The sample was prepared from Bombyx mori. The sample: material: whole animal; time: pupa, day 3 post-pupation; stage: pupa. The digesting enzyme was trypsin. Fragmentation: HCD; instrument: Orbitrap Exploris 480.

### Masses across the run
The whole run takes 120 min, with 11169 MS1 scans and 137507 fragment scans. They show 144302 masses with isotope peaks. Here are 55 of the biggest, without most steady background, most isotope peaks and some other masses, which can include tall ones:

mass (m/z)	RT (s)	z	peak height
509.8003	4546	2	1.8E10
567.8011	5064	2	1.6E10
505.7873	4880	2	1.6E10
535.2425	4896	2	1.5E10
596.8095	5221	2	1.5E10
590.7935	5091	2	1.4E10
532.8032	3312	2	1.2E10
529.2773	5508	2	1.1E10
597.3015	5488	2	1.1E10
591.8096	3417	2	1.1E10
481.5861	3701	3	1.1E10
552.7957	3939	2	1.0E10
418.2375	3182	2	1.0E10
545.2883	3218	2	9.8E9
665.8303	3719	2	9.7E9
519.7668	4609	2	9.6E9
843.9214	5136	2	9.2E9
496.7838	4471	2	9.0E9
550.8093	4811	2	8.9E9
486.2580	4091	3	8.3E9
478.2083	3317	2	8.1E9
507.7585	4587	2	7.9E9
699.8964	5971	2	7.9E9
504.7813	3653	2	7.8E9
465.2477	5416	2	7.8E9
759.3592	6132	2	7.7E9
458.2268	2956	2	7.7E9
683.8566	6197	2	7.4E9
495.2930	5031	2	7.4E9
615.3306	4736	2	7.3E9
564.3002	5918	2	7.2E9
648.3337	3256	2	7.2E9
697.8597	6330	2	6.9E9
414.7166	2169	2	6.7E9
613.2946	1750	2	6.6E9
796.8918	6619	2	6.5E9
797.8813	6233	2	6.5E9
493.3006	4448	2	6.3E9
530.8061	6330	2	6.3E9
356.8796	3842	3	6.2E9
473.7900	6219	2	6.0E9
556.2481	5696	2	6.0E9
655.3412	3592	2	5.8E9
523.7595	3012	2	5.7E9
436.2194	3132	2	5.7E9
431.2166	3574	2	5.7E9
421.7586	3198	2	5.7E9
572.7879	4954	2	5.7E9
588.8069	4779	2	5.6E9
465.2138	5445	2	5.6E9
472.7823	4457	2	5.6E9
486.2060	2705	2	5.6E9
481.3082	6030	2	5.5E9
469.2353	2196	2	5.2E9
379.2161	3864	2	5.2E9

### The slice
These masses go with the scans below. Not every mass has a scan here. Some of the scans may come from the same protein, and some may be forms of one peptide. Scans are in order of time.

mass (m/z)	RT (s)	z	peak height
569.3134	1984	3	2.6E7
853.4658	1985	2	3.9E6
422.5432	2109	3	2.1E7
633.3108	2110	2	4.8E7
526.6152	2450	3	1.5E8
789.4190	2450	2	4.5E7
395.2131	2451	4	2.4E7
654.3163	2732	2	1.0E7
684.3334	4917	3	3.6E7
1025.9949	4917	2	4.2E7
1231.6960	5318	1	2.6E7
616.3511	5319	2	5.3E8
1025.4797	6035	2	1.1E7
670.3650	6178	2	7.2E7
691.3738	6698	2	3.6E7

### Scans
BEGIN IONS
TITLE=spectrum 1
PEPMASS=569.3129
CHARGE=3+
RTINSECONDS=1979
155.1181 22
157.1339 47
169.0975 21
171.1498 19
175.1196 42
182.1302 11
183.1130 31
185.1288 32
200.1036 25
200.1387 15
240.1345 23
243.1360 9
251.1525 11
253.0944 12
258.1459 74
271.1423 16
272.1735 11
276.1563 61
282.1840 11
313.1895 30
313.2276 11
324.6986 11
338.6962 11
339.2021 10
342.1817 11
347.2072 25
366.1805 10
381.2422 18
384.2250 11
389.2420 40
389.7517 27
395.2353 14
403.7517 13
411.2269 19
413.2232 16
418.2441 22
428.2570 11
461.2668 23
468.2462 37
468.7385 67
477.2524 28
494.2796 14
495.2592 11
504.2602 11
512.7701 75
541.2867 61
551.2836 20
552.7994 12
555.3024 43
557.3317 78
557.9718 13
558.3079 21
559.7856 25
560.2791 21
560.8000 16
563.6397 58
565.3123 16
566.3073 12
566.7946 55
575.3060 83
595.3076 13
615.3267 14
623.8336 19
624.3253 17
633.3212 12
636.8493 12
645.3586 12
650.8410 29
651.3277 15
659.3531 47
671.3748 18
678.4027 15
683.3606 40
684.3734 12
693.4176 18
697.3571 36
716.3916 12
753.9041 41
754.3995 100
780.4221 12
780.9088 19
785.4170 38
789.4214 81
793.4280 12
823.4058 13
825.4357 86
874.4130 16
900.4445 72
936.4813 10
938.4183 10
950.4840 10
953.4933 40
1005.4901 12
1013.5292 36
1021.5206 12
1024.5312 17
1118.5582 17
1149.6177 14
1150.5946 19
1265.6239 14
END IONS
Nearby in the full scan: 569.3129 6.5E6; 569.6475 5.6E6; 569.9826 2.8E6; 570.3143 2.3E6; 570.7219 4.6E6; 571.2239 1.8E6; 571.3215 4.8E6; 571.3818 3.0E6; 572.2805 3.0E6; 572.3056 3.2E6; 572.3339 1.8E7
Fragment matches:
m/z 276.1563: y(2)+
m/z 389.2420: y(3)+
m/z 557.3317: y(5)+
m/z 671.3748: y(6)+
m/z 785.4170: y(7)+
m/z 900.4445: y(8)+
m/z 1013.5292: y(9)+
m/z 1150.5946: y(10)+
m/z 1265.6239: y(11)+
m/z 633.3212: y(11)++
m/z 697.3571: y(12)++
m/z 753.9041: y(13)++
m/z 789.4214: y(14)++
m/z 200.1387: b(2)+
m/z 313.2276: b(3)+
m/z 693.4176: b(6)+
m/z 347.2072: b(6)++
m/z 403.7517: b(7)++
m/z 461.2668: b(8)++
m/z 1149.6177: b(10)+
m/z 575.3060: b(10)++
m/z 623.8336: b(11)++
m/z 659.3531: b(12)++
m/z 780.4221: b(14)++
m/z 258.1459: y(2)-H2O+
m/z 780.9088: y(14)-NH3++
m/z 182.1302: b(2)-H2O+
m/z 183.1130: b(2)-NH3+
m/z 338.6962: b(6)-NH3++
m/z 395.2353: b(7)-NH3++
m/z 566.3073: b(10)-H2O++
m/z 566.7946: b(10)-NH3++
m/z 615.3267: b(11)-NH3++
m/z 650.8410: b(12)-NH3++
m/z 563.6397: precursor-NH3+++
m/z 157.1339: int(AI-CO)
m/z 169.0975: int(PA)
m/z 185.1288: int(AI)
m/z 243.1360: int(LE)
m/z 251.1525: int(HL)
m/z 253.0944: int(DH)
m/z 282.1840: int(PAL)
m/z 366.1805: int(DHL)
m/z 411.2269: int(PALE)
Sequence: KAIKDHLDNNPALEK 99%
Protein: 60S acidic ribosomal protein P0 (RpP0, Q5UAU1)

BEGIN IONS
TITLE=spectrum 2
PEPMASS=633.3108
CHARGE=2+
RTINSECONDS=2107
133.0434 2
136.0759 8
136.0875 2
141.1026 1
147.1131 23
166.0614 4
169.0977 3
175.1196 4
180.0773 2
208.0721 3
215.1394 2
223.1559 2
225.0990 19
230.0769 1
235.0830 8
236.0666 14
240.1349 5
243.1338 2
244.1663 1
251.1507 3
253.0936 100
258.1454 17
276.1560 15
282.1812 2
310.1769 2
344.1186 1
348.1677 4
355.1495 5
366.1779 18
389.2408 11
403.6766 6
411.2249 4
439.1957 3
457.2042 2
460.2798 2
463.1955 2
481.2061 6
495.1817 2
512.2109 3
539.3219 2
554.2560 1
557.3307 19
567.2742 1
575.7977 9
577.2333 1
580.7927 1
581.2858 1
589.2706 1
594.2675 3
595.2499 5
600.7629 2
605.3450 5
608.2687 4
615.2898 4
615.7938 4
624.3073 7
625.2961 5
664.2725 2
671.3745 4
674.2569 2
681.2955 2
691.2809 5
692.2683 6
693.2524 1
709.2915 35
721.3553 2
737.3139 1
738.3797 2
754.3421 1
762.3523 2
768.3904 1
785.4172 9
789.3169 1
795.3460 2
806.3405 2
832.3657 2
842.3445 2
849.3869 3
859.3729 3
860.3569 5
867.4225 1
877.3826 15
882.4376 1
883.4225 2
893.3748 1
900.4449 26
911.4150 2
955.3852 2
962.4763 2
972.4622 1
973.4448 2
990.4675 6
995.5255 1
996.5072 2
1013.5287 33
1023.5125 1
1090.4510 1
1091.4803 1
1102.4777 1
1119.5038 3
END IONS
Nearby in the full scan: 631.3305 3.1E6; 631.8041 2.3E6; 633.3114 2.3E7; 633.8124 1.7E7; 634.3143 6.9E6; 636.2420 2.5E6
Compared with scan 1, the neutral mass is about 440.31 Da lighter. Shared peaks include scan 1's y(2)+, y(3)+, y(5)+, y(6)+, y(7)+, y(8)+ and y(9)+. Moved by the same mass, divided by the ion's charge: scan 1's b(10)+ to 709.2915 (b(6)+ here), b(10)++ to 355.1495 (b(6)++ here), b(11)++ to 403.6766 (b(7)++ here), b(12)++ to 439.1957 (b(8)++ here).
Fragment matches:
m/z 147.1131: y(1)+
m/z 276.1560: y(2)+
m/z 389.2408: y(3)+
m/z 460.2798: y(4)+
m/z 557.3307: y(5)+
m/z 671.3745: y(6)+
m/z 785.4172: y(7)+
m/z 900.4449: y(8)+
m/z 1013.5287: y(9)+
m/z 575.7977: y(10)++
m/z 253.0936: b(2)+
m/z 366.1779: b(3)+
m/z 481.2061: b(4)+
m/z 595.2499: b(5)+
m/z 709.2915: b(6)+
m/z 355.1495: b(6)++
m/z 806.3405: b(7)+
m/z 403.6766: b(7)++
m/z 877.3826: b(8)+
m/z 439.1957: b(8)++
m/z 990.4675: b(9)+
m/z 1119.5038: b(10)+
m/z 258.1454: y(2)-H2O+
m/z 539.3219: y(5)-H2O+
m/z 768.3904: y(7)-NH3+
m/z 882.4376: y(8)-H2O+
m/z 883.4225: y(8)-NH3+
m/z 995.5255: y(9)-H2O+
m/z 996.5072: y(9)-NH3+
m/z 235.0830: b(2)-H2O+
m/z 348.1677: b(3)-H2O+
m/z 463.1955: b(4)-H2O+
m/z 577.2333: b(5)-H2O+
m/z 691.2809: b(6)-H2O+
m/z 692.2683: b(6)-NH3+
m/z 789.3169: b(7)-NH3+
m/z 859.3729: b(8)-H2O+
m/z 860.3569: b(8)-NH3+
m/z 972.4622: b(9)-H2O+
m/z 973.4448: b(9)-NH3+
m/z 1102.4777: b(10)-NH3+
m/z 225.0990: a(2)+
m/z 681.2955: a(6)+
m/z 849.3869: a(8)+
m/z 962.4763: a(9)+
m/z 624.3073: precursor-H2O++
m/z 141.1026: int(PA-CO)
m/z 169.0977: int(PA)
m/z 215.1394: int(LE-CO)
m/z 223.1559: int(HL-CO)
m/z 230.0769: int(DN)
m/z 243.1338: int(LE)
m/z 251.1507: int(HL)
m/z 282.1812: int(PAL)
m/z 344.1186: int(DNN)
m/z 411.2249: int(PALE)
m/z 457.2042: int(LDNN)
Sequence: DHLDNNPALEK 99%
Protein: 60S acidic ribosomal protein P0 (RpP0, Q5UAU1)

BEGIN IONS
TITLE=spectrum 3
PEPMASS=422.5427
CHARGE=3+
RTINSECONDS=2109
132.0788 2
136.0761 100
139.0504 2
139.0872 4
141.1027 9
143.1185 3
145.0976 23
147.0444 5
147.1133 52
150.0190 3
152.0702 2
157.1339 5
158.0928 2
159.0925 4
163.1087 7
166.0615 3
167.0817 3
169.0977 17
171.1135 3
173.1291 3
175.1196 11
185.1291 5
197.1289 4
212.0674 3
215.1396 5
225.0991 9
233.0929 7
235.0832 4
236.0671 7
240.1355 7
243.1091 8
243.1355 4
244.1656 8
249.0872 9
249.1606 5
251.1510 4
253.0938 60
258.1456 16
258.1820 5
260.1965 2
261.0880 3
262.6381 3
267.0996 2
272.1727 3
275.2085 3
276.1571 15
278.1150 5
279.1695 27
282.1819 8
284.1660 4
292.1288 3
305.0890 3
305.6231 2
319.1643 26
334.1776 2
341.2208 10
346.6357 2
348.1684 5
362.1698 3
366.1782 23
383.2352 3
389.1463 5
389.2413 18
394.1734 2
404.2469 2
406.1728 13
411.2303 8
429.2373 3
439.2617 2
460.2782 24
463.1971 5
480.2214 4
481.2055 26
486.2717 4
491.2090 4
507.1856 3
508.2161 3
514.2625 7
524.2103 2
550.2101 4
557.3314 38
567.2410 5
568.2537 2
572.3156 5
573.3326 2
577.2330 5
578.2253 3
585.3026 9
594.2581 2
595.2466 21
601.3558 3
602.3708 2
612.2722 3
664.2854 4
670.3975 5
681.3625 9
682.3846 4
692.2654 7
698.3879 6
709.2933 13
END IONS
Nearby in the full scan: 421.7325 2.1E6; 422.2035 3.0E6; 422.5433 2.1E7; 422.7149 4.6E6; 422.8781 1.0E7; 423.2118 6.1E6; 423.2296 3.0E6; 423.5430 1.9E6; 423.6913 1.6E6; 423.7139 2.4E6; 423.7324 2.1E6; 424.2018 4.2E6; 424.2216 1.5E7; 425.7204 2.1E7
Same neutral mass as scan 2, at another charge and at about the same time. The peaks in common include that scan's b(4)+, b(5)+, b(6)+, y(1)+, y(2)+, y(3)+, y(4)+ and y(5)+.
Fragment matches:
m/z 147.1133: y(1)+
m/z 276.1571: y(2)+
m/z 389.2413: y(3)+
m/z 460.2782: y(4)+
m/z 557.3314: y(5)+
m/z 279.1695: y(5)++
m/z 253.0938: b(2)+
m/z 366.1782: b(3)+
m/z 481.2055: b(4)+
m/z 595.2466: b(5)+
m/z 709.2933: b(6)+
m/z 258.1456: y(2)-H2O+
m/z 235.0832: b(2)-H2O+
m/z 348.1684: b(3)-H2O+
m/z 463.1971: b(4)-H2O+
m/z 577.2330: b(5)-H2O+
m/z 578.2253: b(5)-NH3+
m/z 692.2654: b(6)-NH3+
m/z 346.6357: b(6)-NH3++
m/z 225.0991: a(2)+
m/z 141.1027: int(PA-CO)
m/z 157.1339: int(AL-CO)
m/z 169.0977: int(PA)
m/z 185.1291: int(AL)
m/z 215.1396: int(LE-CO)
m/z 243.1355: int(LE)
m/z 251.1510: int(HL)
m/z 282.1819: int(PAL)
m/z 480.2214: int(HLDN)
Sequence: DHLDNNPALEK 99%
Protein: 60S acidic ribosomal protein P0 (RpP0, Q5UAU1)

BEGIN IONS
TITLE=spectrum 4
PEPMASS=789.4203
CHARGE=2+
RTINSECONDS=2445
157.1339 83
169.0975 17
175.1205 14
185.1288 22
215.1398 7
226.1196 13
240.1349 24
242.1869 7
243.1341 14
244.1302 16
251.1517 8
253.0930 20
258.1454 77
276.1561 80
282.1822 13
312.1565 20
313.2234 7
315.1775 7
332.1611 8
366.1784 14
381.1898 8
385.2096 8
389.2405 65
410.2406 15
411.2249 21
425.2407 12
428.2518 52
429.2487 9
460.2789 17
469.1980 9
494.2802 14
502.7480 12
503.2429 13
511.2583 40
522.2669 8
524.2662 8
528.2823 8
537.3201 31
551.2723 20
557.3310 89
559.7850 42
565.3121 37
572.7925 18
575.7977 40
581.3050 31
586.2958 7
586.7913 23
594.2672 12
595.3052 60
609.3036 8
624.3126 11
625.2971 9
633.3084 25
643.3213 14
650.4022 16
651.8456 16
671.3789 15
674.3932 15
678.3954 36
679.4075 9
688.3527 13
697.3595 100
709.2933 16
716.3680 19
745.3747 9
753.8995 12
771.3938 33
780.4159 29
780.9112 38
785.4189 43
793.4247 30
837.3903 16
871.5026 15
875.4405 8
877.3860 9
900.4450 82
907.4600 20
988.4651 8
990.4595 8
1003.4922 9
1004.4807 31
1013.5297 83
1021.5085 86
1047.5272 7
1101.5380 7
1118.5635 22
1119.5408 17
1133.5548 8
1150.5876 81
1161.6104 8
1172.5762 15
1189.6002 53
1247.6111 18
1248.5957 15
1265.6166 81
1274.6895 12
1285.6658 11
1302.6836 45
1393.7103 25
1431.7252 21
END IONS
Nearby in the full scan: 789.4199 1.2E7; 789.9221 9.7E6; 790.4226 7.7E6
Against scan 1, this peptide measures about 128.09 Da lighter. The peaks in common include that scan's y(7)+, y(8)+, y(9)+, y(10)+, y(11)+, y(11)++, y(12)++ and y(13)++. Shifted by that mass, divided by the ion's charge: that scan's b(10)+ to 1021.5085 (b(9)+ here), b(10)++ to 511.2583 (b(9)++ here), b(11)++ to 559.7850 (b(10)++ here), b(12)++ to 595.3052 (b(11)++ here), b(14)++ to 716.3680 (b(13)++ here).
Fragment matches:
m/z 276.1561: y(2)+
m/z 389.2405: y(3)+
m/z 460.2789: y(4)+
m/z 557.3310: y(5)+
m/z 671.3789: y(6)+
m/z 785.4189: y(7)+
m/z 900.4450: y(8)+
m/z 1013.5297: y(9)+
m/z 1150.5876: y(10)+
m/z 575.7977: y(10)++
m/z 1265.6166: y(11)+
m/z 633.3084: y(11)++
m/z 1393.7103: y(12)+
m/z 697.3595: y(12)++
m/z 753.8995: y(13)++
m/z 185.1288: b(2)+
m/z 313.2234: b(3)+
m/z 428.2518: b(4)+
m/z 565.3121: b(5)+
m/z 678.3954: b(6)+
m/z 793.4247: b(7)+
m/z 907.4600: b(8)+
m/z 1021.5085: b(9)+
m/z 511.2583: b(9)++
m/z 1118.5635: b(10)+
m/z 559.7850: b(10)++
m/z 1189.6002: b(11)+
m/z 595.3052: b(11)++
m/z 1302.6836: b(12)+
m/z 651.8456: b(12)++
m/z 1431.7252: b(13)+
m/z 716.3680: b(13)++
m/z 258.1454: y(2)-H2O+
m/z 1133.5548: y(10)-NH3+
m/z 1247.6111: y(11)-H2O+
m/z 1248.5957: y(11)-NH3+
m/z 624.3126: y(11)-H2O++
m/z 688.3527: y(12)-H2O++
m/z 410.2406: b(4)-H2O+
m/z 411.2249: b(4)-NH3+
m/z 1003.4922: b(9)-H2O+
m/z 1004.4807: b(9)-NH3+
m/z 502.7480: b(9)-NH3++
m/z 1101.5380: b(10)-NH3+
m/z 551.2723: b(10)-NH3++
m/z 1172.5762: b(11)-NH3+
m/z 586.2958: b(11)-H2O++
m/z 586.7913: b(11)-NH3++
m/z 1285.6658: b(12)-NH3+
m/z 157.1339: a(2)+
m/z 537.3201: a(5)+
m/z 650.4022: a(6)+
m/z 1161.6104: a(11)+
m/z 1274.6895: a(12)+
m/z 780.4159: precursor-H2O++
m/z 780.9112: precursor-NH3++
m/z 169.0975: int(PA)
m/z 215.1398: int(LE-CO)
m/z 242.1869: int(IK)
m/z 243.1341: int(LE)
m/z 244.1302: int(KD)
m/z 251.1517: int(HL)
m/z 253.0930: int(DH)
m/z 282.1822: int(PAL)
m/z 366.1784: int(DHL)
m/z 381.1898: int(KDH)
Sequence: AIKDHLDNNPALEK 99%
Protein: 60S acidic ribosomal protein P0 (RpP0, Q5UAU1)

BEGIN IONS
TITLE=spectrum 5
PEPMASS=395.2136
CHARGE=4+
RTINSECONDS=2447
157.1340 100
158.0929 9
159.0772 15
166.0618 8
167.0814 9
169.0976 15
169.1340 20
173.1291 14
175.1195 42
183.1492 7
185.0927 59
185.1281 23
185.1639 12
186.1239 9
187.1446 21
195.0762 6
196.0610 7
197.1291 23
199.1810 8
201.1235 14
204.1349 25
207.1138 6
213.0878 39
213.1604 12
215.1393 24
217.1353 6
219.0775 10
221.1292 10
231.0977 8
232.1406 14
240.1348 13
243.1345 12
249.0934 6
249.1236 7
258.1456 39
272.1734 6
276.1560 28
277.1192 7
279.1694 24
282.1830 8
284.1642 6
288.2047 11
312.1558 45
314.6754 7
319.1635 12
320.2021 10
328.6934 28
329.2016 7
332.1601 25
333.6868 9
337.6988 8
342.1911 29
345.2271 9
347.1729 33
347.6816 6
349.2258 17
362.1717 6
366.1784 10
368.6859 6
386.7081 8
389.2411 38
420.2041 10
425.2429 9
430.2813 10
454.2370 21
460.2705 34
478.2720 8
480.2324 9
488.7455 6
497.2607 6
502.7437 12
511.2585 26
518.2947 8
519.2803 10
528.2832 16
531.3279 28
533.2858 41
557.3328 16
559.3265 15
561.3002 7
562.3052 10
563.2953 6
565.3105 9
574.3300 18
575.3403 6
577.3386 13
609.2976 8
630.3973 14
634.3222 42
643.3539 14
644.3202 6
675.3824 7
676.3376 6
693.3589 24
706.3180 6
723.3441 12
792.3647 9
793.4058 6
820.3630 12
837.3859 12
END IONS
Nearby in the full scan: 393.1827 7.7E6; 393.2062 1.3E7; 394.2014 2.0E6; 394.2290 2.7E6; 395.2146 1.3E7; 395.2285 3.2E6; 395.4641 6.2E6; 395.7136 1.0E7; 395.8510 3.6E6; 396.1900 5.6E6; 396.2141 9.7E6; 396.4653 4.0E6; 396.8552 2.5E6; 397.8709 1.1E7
Same neutral mass as scan 4, at another charge and at about the same time. Recurring here: that scan's b(2)+, b(5)+, b(9)++, y(2)+, y(3)+ and y(5)+.
Fragment matches:
m/z 276.1560: y(2)+
m/z 389.2411: y(3)+
m/z 557.3328: y(5)+
m/z 279.1694: y(5)++
m/z 185.1281: b(2)+
m/z 565.3105: b(5)+
m/z 454.2370: b(8)++
m/z 511.2585: b(9)++
m/z 258.1456: y(2)-H2O+
m/z 502.7437: b(9)-NH3++
m/z 157.1340: a(2)+
m/z 282.1830: int(PAL)
m/z 366.1784: int(DHL)
Sequence: AIKDHLDNNPALEK 99%
Protein: 60S acidic ribosomal protein P0 (RpP0, Q5UAU1)

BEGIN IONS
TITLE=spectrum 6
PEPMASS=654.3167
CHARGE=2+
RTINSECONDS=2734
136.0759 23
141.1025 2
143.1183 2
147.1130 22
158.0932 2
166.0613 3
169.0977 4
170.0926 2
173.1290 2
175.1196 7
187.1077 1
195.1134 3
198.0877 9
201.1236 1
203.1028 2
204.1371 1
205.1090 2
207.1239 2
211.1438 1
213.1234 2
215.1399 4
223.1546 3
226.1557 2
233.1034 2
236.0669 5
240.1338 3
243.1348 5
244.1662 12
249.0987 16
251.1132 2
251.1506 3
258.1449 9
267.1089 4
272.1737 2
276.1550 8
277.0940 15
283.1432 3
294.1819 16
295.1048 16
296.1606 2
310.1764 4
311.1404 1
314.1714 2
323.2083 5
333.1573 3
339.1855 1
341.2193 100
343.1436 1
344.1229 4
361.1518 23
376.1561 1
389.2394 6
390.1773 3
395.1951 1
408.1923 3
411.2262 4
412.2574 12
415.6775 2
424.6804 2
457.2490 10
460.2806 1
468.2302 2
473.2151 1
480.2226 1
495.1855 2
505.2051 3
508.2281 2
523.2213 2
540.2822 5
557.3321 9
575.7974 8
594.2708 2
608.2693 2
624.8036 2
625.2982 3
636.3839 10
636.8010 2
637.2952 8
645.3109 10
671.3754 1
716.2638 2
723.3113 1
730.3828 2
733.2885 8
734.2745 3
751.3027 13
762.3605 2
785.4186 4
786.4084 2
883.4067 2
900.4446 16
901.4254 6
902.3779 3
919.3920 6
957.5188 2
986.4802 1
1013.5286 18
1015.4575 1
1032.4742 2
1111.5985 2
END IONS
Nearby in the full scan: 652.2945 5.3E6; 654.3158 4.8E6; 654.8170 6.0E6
Compared with scan 2, this peptide measures about 42.01 Da heavier. Shared peaks include scan 2's y(3)+, y(4)+, y(5)+, y(6)+, y(7)+, y(8)+, y(9)+ and y(10)++. Moved by the same mass, divided by the ion's charge: scan 2's b(2)+ to 295.1048, b(3)+ to 408.1923, b(4)+ to 523.2213, b(6)+ to 751.3027, b(6)++ to 376.1561.
Fragment matches:
m/z 147.1130: y(1)+
m/z 276.1550: y(2)+
m/z 389.2394: y(3)+
m/z 460.2806: y(4)+
m/z 557.3321: y(5)+
m/z 671.3754: y(6)+
m/z 785.4186: y(7)+
m/z 900.4446: y(8)+
m/z 1013.5286: y(9)+
m/z 575.7974: y(10)++
m/z 295.1048: b(2)+
m/z 408.1923: b(3)+
m/z 523.2213: b(4)+
m/z 751.3027: b(6)+
m/z 376.1561: b(6)++
m/z 424.6804: b(7)++
m/z 919.3920: b(8)+
m/z 1032.4742: b(9)+
m/z 258.1449: y(2)-H2O+
m/z 883.4067: y(8)-NH3+
m/z 277.0940: b(2)-H2O+
m/z 390.1773: b(3)-H2O+
m/z 505.2051: b(4)-H2O+
m/z 733.2885: b(6)-H2O+
m/z 734.2745: b(6)-NH3+
m/z 415.6775: b(7)-H2O++
m/z 902.3779: b(8)-NH3+
m/z 1015.4575: b(9)-NH3+
m/z 508.2281: b(9)-NH3++
m/z 267.1089: a(2)+
m/z 723.3113: a(6)+
m/z 645.3109: precursor-H2O++
m/z 283.1432: int(NPA)
m/z 296.1606: int(ALE-H2O)
m/z 314.1714: int(ALE)
m/z 344.1229: int(DNN)
m/z 411.2262: int(PALE)
m/z 480.2226: int(HLDN)
Sequence: (ac)-DHLDNNPALEK 80%
Protein: 60S acidic ribosomal protein P0 (RpP0, Q5UAU1), if the peptide is right

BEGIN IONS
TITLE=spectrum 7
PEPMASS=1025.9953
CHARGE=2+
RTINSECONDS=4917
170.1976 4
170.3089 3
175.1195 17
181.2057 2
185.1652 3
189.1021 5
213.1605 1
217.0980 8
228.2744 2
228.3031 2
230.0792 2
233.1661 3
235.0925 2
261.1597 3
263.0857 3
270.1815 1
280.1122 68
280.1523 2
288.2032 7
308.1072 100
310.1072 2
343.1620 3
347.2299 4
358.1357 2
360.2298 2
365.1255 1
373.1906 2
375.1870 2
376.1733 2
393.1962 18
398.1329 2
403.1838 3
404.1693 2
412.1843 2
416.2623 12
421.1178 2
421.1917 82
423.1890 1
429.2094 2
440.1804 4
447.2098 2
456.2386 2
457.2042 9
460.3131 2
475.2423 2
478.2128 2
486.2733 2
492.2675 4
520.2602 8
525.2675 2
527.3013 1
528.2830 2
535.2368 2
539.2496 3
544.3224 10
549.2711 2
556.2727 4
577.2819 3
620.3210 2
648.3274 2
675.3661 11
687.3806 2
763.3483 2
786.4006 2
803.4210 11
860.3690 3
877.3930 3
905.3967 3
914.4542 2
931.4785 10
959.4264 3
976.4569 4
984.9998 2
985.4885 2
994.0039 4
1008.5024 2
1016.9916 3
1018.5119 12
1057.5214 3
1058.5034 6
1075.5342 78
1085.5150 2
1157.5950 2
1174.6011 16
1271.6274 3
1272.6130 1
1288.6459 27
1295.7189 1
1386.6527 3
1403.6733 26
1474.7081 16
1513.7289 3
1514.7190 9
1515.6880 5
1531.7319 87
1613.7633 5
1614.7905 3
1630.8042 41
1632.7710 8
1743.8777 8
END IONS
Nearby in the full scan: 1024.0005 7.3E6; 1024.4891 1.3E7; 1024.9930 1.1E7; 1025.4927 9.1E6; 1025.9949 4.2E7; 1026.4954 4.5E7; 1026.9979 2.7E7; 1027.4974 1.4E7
Fragment matches:
m/z 175.1195: y(1)+
m/z 288.2032: y(2)+
m/z 416.2623: y(3)+
m/z 544.3224: y(4)+
m/z 675.3661: y(5)+
m/z 803.4210: y(6)+
m/z 931.4785: y(7)+
m/z 1018.5119: y(8)+
m/z 1075.5342: y(9)+
m/z 1174.6011: y(10)+
m/z 1288.6459: y(11)+
m/z 1403.6733: y(12)+
m/z 1474.7081: y(13)+
m/z 1531.7319: y(14)+
m/z 1630.8042: y(15)+
m/z 1743.8777: y(16)+
m/z 308.1072: b(2)+
m/z 421.1917: b(3)+
m/z 520.2602: b(4)+
m/z 577.2819: b(5)+
m/z 763.3483: b(7)+
m/z 877.3930: b(8)+
m/z 976.4569: b(9)+
m/z 786.4006: y(6)-NH3+
m/z 914.4542: y(7)-NH3+
m/z 1057.5214: y(9)-H2O+
m/z 1058.5034: y(9)-NH3+
m/z 1271.6274: y(11)-NH3+
m/z 1386.6527: y(12)-NH3+
m/z 1513.7289: y(14)-H2O+
m/z 1514.7190: y(14)-NH3+
m/z 1613.7633: y(15)-NH3+
m/z 403.1838: b(3)-H2O+
m/z 860.3690: b(8)-NH3+
m/z 959.4264: b(9)-NH3+
m/z 280.1122: a(2)+
m/z 393.1962: a(3)+
m/z 492.2675: a(4)+
m/z 1016.9916: precursor-H2O++
m/z 185.1652: int(IV-CO)
m/z 213.1605: int(IV)
m/z 230.0792: int(DN)
m/z 233.1661: int(FI-CO)
m/z 261.1597: int(FI)
m/z 270.1815: int(IVG)
m/z 343.1620: int(VGAD)
m/z 358.1357: int(GADN)
m/z 360.2298: int(FIV)
Sequence: C(cam)FIVGADNVGSQQMQQIR 99%
Protein: 60S acidic ribosomal protein P0 (RpP0, Q5UAU1)

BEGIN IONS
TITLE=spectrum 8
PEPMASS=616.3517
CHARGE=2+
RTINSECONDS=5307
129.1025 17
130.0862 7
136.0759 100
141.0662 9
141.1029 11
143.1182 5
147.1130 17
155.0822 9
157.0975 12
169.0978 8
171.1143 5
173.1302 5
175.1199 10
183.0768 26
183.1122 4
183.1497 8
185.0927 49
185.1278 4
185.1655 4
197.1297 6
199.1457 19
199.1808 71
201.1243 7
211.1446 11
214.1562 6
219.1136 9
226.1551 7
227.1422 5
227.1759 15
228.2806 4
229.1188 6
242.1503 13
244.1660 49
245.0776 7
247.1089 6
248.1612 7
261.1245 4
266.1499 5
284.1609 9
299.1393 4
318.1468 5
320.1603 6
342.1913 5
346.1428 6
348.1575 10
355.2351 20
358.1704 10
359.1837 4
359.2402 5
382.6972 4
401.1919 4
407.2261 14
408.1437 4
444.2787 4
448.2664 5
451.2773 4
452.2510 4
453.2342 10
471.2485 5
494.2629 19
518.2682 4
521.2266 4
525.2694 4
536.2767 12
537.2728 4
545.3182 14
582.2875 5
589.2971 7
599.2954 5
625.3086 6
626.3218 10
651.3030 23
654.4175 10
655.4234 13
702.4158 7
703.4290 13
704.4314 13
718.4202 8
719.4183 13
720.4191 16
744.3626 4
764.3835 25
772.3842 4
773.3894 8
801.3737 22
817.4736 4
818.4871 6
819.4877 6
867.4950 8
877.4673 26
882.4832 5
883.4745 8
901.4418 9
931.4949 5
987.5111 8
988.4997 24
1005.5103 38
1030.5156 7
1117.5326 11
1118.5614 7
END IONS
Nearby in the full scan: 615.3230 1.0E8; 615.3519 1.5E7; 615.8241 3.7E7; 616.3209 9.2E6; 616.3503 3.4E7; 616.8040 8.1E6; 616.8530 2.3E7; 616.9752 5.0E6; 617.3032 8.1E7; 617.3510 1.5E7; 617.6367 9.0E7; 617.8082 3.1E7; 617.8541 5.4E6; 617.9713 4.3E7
Fragment matches:
m/z 147.1130: y(1)+
m/z 244.1660: y(2)+
m/z 407.2261: y(3)+
m/z 536.2767: y(4)+
m/z 651.3030: y(5)+
m/z 764.3835: y(6)+
m/z 382.6972: y(6)++
m/z 877.4673: y(7)+
m/z 227.1759: b(2)+
m/z 355.2351: b(3)+
m/z 129.1025: y(1)-H2O+
m/z 130.0862: y(1)-NH3+
m/z 226.1551: y(2)-H2O+
m/z 227.1422: y(2)-NH3+
m/z 987.5111: y(8)-H2O+
m/z 988.4997: y(8)-NH3+
m/z 494.2629: y(8)-H2O++
m/z 199.1808: a(2)+
m/z 201.1243: int(LD-CO)
m/z 214.1562: int(IQ-CO)
m/z 229.1188: int(LD)
m/z 242.1503: int(IQ)
m/z 245.0776: int(DE)
m/z 261.1245: int(YP)
m/z 408.1437: int(DEY)
m/z 471.2485: int(LLDE)
m/z 521.2266: int(LDEY)
m/z 136.0759: immonium Y
Sequence: IIQLLDEYPK 99%
Protein: 60S acidic ribosomal protein P0 (RpP0, Q5UAU1)

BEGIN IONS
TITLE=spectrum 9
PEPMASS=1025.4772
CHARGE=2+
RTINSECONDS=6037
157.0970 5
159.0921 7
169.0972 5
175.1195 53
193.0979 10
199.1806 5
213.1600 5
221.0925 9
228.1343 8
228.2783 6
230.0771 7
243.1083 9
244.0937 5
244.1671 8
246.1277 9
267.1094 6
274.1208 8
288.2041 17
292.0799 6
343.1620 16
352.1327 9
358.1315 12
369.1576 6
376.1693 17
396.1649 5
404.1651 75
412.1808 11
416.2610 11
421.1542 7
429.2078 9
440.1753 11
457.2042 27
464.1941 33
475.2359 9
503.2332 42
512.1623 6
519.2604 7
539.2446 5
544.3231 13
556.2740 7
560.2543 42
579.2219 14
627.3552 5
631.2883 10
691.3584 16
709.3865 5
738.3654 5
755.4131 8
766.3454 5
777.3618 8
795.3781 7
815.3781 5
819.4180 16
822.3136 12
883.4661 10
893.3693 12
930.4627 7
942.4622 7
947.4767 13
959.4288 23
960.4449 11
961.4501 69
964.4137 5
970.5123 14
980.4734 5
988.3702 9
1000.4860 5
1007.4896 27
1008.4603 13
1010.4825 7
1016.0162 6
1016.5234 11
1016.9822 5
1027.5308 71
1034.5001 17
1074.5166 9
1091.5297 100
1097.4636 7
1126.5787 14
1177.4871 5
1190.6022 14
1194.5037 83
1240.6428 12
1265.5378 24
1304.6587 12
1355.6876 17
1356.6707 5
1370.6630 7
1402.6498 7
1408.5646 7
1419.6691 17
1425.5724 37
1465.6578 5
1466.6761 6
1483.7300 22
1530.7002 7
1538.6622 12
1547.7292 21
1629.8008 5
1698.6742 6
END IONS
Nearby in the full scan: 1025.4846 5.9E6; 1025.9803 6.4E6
Against scan 7, the neutral mass is about 1.04 Da lighter. Shared peaks include scan 7's y(1)+, y(2)+, y(3)+ and y(4)+.
Fragment matches:
m/z 175.1195: y(1)+
m/z 288.2041: y(2)+
m/z 416.2610: y(3)+
m/z 544.3231: y(4)+
m/z 691.3584: y(5)+
m/z 819.4180: y(6)+
m/z 947.4767: y(7)+
m/z 1034.5001: y(8)+
m/z 1091.5297: y(9)+
m/z 1190.6022: y(10)+
m/z 1419.6691: y(12)+
m/z 1547.7292: y(14)+
m/z 404.1651: b(3)+
m/z 503.2332: b(4)+
m/z 560.2543: b(5)+
m/z 631.2883: b(6)+
m/z 959.4288: b(9)+
m/z 627.3552: y(5)-CH4SO+
m/z 755.4131: y(6)-CH4SO+
m/z 970.5123: y(8)-CH4SO+
m/z 1027.5308: y(9)-CH4SO+
m/z 1240.6428: y(11)-CH4SO+
m/z 1402.6498: y(12)-NH3+
m/z 1483.7300: y(14)-CH4SO+
m/z 1530.7002: y(14)-NH3+
m/z 376.1693: a(3)+
m/z 475.2359: a(4)+
m/z 228.1343: int(VGA)
m/z 244.0937: int(GAD)
m/z 343.1620: int(VGAD)
Sequence: C(pyrocam)FIVGADNVGSQQM(ox)QQIR 70%
Protein: 60S acidic ribosomal protein P0 (RpP0, Q5UAU1), if the peptide is right

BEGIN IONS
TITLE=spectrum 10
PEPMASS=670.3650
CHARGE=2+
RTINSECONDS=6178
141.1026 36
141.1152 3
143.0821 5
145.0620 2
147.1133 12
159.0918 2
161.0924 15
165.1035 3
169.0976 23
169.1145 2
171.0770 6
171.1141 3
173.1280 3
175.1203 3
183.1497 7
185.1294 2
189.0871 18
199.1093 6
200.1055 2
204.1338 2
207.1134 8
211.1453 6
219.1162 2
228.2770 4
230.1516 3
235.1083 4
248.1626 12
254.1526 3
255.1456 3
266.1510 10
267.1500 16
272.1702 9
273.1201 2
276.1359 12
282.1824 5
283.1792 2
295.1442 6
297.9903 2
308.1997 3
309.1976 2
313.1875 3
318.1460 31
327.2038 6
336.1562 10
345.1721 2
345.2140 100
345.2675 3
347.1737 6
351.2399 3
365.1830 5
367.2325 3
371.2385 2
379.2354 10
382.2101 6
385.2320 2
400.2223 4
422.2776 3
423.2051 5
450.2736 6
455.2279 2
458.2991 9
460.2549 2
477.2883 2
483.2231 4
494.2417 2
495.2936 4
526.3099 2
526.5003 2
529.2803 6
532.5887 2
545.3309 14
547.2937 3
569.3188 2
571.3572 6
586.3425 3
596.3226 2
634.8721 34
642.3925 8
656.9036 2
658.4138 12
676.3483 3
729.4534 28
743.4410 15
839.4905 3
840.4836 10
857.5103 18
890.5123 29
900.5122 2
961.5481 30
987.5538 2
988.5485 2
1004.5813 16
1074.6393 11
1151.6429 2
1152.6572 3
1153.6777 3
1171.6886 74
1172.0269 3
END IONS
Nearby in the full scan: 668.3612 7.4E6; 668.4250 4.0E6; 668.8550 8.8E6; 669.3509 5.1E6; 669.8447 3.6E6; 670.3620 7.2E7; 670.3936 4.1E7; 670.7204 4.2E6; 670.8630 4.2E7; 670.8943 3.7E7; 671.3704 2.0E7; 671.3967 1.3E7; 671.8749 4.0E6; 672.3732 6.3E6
Fragment matches:
m/z 147.1133: y(1)+
m/z 248.1626: y(2)+
m/z 345.2140: y(3)+
m/z 458.2991: y(4)+
m/z 545.3309: y(5)+
m/z 658.4138: y(6)+
m/z 729.4534: y(7)+
m/z 857.5103: y(8)+
m/z 1004.5813: y(9)+
m/z 1151.6429: y(10)+
m/z 189.0871: b(2)+
m/z 336.1562: b(3)+
m/z 483.2231: b(4)+
m/z 230.1516: y(2)-H2O+
m/z 327.2038: y(3)-H2O+
m/z 840.4836: y(8)-NH3+
m/z 987.5538: y(9)-NH3+
m/z 171.0770: b(2)-H2O+
m/z 318.1460: b(3)-H2O+
m/z 161.0924: a(2)+
m/z 455.2279: a(4)+
m/z 313.1875: int(QAL)
m/z 347.1737: int(FQA)
m/z 400.2223: int(QALS)
m/z 423.2051: int(FFQ)
m/z 460.2549: int(FQAL)
m/z 494.2417: int(FFQA)
m/z 988.5485: y(9)-NH3+ isotope
Sequence: TSFFQALSIPTK 99%
Protein: 60S acidic ribosomal protein P0 (RpP0, Q5UAU1)
Likely co-fragmented peptide: APPLAFTASLVPR, 2+, precursor 670.39. Ions: b(2)+ 169.0976, y(1)+ 175.1203, b(3)+ 266.1510, y(2)+ 272.1702, y(3)+ 371.2385, b(4)+ 379.2354, b(5)+ 450.2736, y(5)+ 571.3572, y(6)+ 642.3925, y(7)+ 743.4410, y(8)+ 890.5123, y(9)+ 961.5481, y(10)+ 1074.6393, y(11)+ 1171.6886

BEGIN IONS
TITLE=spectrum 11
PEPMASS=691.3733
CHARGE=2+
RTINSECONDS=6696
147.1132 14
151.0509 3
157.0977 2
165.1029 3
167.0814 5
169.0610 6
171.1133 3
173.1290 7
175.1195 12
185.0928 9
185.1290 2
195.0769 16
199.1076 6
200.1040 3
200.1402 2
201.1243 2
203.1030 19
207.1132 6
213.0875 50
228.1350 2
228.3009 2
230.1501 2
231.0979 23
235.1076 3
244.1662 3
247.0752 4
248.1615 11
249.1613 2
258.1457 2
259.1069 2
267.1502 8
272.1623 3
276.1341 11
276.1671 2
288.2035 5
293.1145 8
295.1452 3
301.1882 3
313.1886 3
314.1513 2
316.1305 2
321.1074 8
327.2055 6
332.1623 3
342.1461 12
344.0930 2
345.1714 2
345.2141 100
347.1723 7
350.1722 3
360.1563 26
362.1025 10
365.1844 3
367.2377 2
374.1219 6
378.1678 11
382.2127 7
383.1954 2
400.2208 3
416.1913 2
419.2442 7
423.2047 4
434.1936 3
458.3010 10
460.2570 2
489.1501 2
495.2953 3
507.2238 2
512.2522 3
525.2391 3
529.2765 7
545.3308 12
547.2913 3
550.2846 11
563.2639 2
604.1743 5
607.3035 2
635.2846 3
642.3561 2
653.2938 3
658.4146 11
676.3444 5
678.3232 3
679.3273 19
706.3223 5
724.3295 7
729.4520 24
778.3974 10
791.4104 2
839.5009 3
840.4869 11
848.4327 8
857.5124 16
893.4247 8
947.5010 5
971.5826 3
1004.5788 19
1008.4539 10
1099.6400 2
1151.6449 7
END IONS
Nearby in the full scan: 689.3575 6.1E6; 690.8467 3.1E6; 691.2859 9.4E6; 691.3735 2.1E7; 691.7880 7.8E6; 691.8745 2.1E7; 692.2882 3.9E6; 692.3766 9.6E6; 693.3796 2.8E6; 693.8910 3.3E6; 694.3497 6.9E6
Compared with scan 10, the neutral mass is about 42.02 Da heavier. Recurring here: that scan's y(3)+, y(4)+, y(5)+, y(6)+, y(7)+, y(8)+, y(9)+ and y(10)+. Moved by the same mass: that scan's b(2)+ to 231.0979, b(3)+ to 378.1678, b(4)+ to 525.2391.
Fragment matches:
m/z 147.1132: y(1)+
m/z 248.1615: y(2)+
m/z 345.2141: y(3)+
m/z 458.3010: y(4)+
m/z 545.3308: y(5)+
m/z 658.4146: y(6)+
m/z 729.4520: y(7)+
m/z 857.5124: y(8)+
m/z 1004.5788: y(9)+
m/z 1151.6449: y(10)+
m/z 231.0979: b(2)+
m/z 378.1678: b(3)+
m/z 525.2391: b(4)+
m/z 653.2938: b(5)+
m/z 724.3295: b(6)+
m/z 230.1501: y(2)-H2O+
m/z 327.2055: y(3)-H2O+
m/z 839.5009: y(8)-H2O+
m/z 840.4869: y(8)-NH3+
m/z 213.0875: b(2)-H2O+
m/z 360.1563: b(3)-H2O+
m/z 507.2238: b(4)-H2O+
m/z 635.2846: b(5)-H2O+
m/z 706.3223: b(6)-H2O+
m/z 203.1030: a(2)+
m/z 350.1722: a(3)+
m/z 171.1133: int(PT-CO)
m/z 173.1290: int(LS-CO)
m/z 185.1290: int(AL)
m/z 199.1076: int(PT)
m/z 200.1040: int(QA)
m/z 201.1243: int(LS)
m/z 207.1132: int(SF-CO)
m/z 235.1076: int(SF)
m/z 267.1502: int(FF-CO)
m/z 272.1623: int(ALS)
m/z 276.1341: int(FQ)
m/z 295.1452: int(FF)
m/z 313.1886: int(QAL)
m/z 347.1723: int(FQA)
m/z 400.2208: int(QALS)
m/z 423.2047: int(FFQ)
m/z 460.2570: int(FQAL)
Sequence: (ac)-TSFFQALSIPTK 85%
Protein: 60S acidic ribosomal protein P0 (RpP0, Q5UAU1)

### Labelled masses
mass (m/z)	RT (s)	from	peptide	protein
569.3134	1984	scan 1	KAIKDHLDNNPALEK	RpP0
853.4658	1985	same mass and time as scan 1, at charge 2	KAIKDHLDNNPALEK	RpP0
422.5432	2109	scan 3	DHLDNNPALEK	RpP0
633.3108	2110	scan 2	DHLDNNPALEK	RpP0
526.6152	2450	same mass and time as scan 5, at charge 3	AIKDHLDNNPALEK	RpP0
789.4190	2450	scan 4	AIKDHLDNNPALEK	RpP0
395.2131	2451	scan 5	AIKDHLDNNPALEK	RpP0
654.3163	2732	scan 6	(ac)-DHLDNNPALEK (uncertain)	RpP0, if the peptide is right
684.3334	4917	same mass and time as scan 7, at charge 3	C(cam)FIVGADNVGSQQMQQIR	RpP0
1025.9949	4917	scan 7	C(cam)FIVGADNVGSQQMQQIR	RpP0
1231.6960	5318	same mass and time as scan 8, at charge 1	IIQLLDEYPK	RpP0
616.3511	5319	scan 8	IIQLLDEYPK	RpP0
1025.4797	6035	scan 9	C(pyrocam)FIVGADNVGSQQM(ox)QQIR (uncertain)	RpP0, if the peptide is right
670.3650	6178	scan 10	TSFFQALSIPTK	RpP0
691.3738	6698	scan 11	(ac)-TSFFQALSIPTK	RpP0

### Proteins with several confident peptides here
- Scans 1, 2, 3, 4, 5, 7, 8, 10 and 11: 6 peptides of 60S acidic ribosomal protein P0 (RpP0, Q5UAU1). These scans cover residues 17-44, 63-77 and 135-146 of its 316 residues. Scans 6 and 9 may belong here too.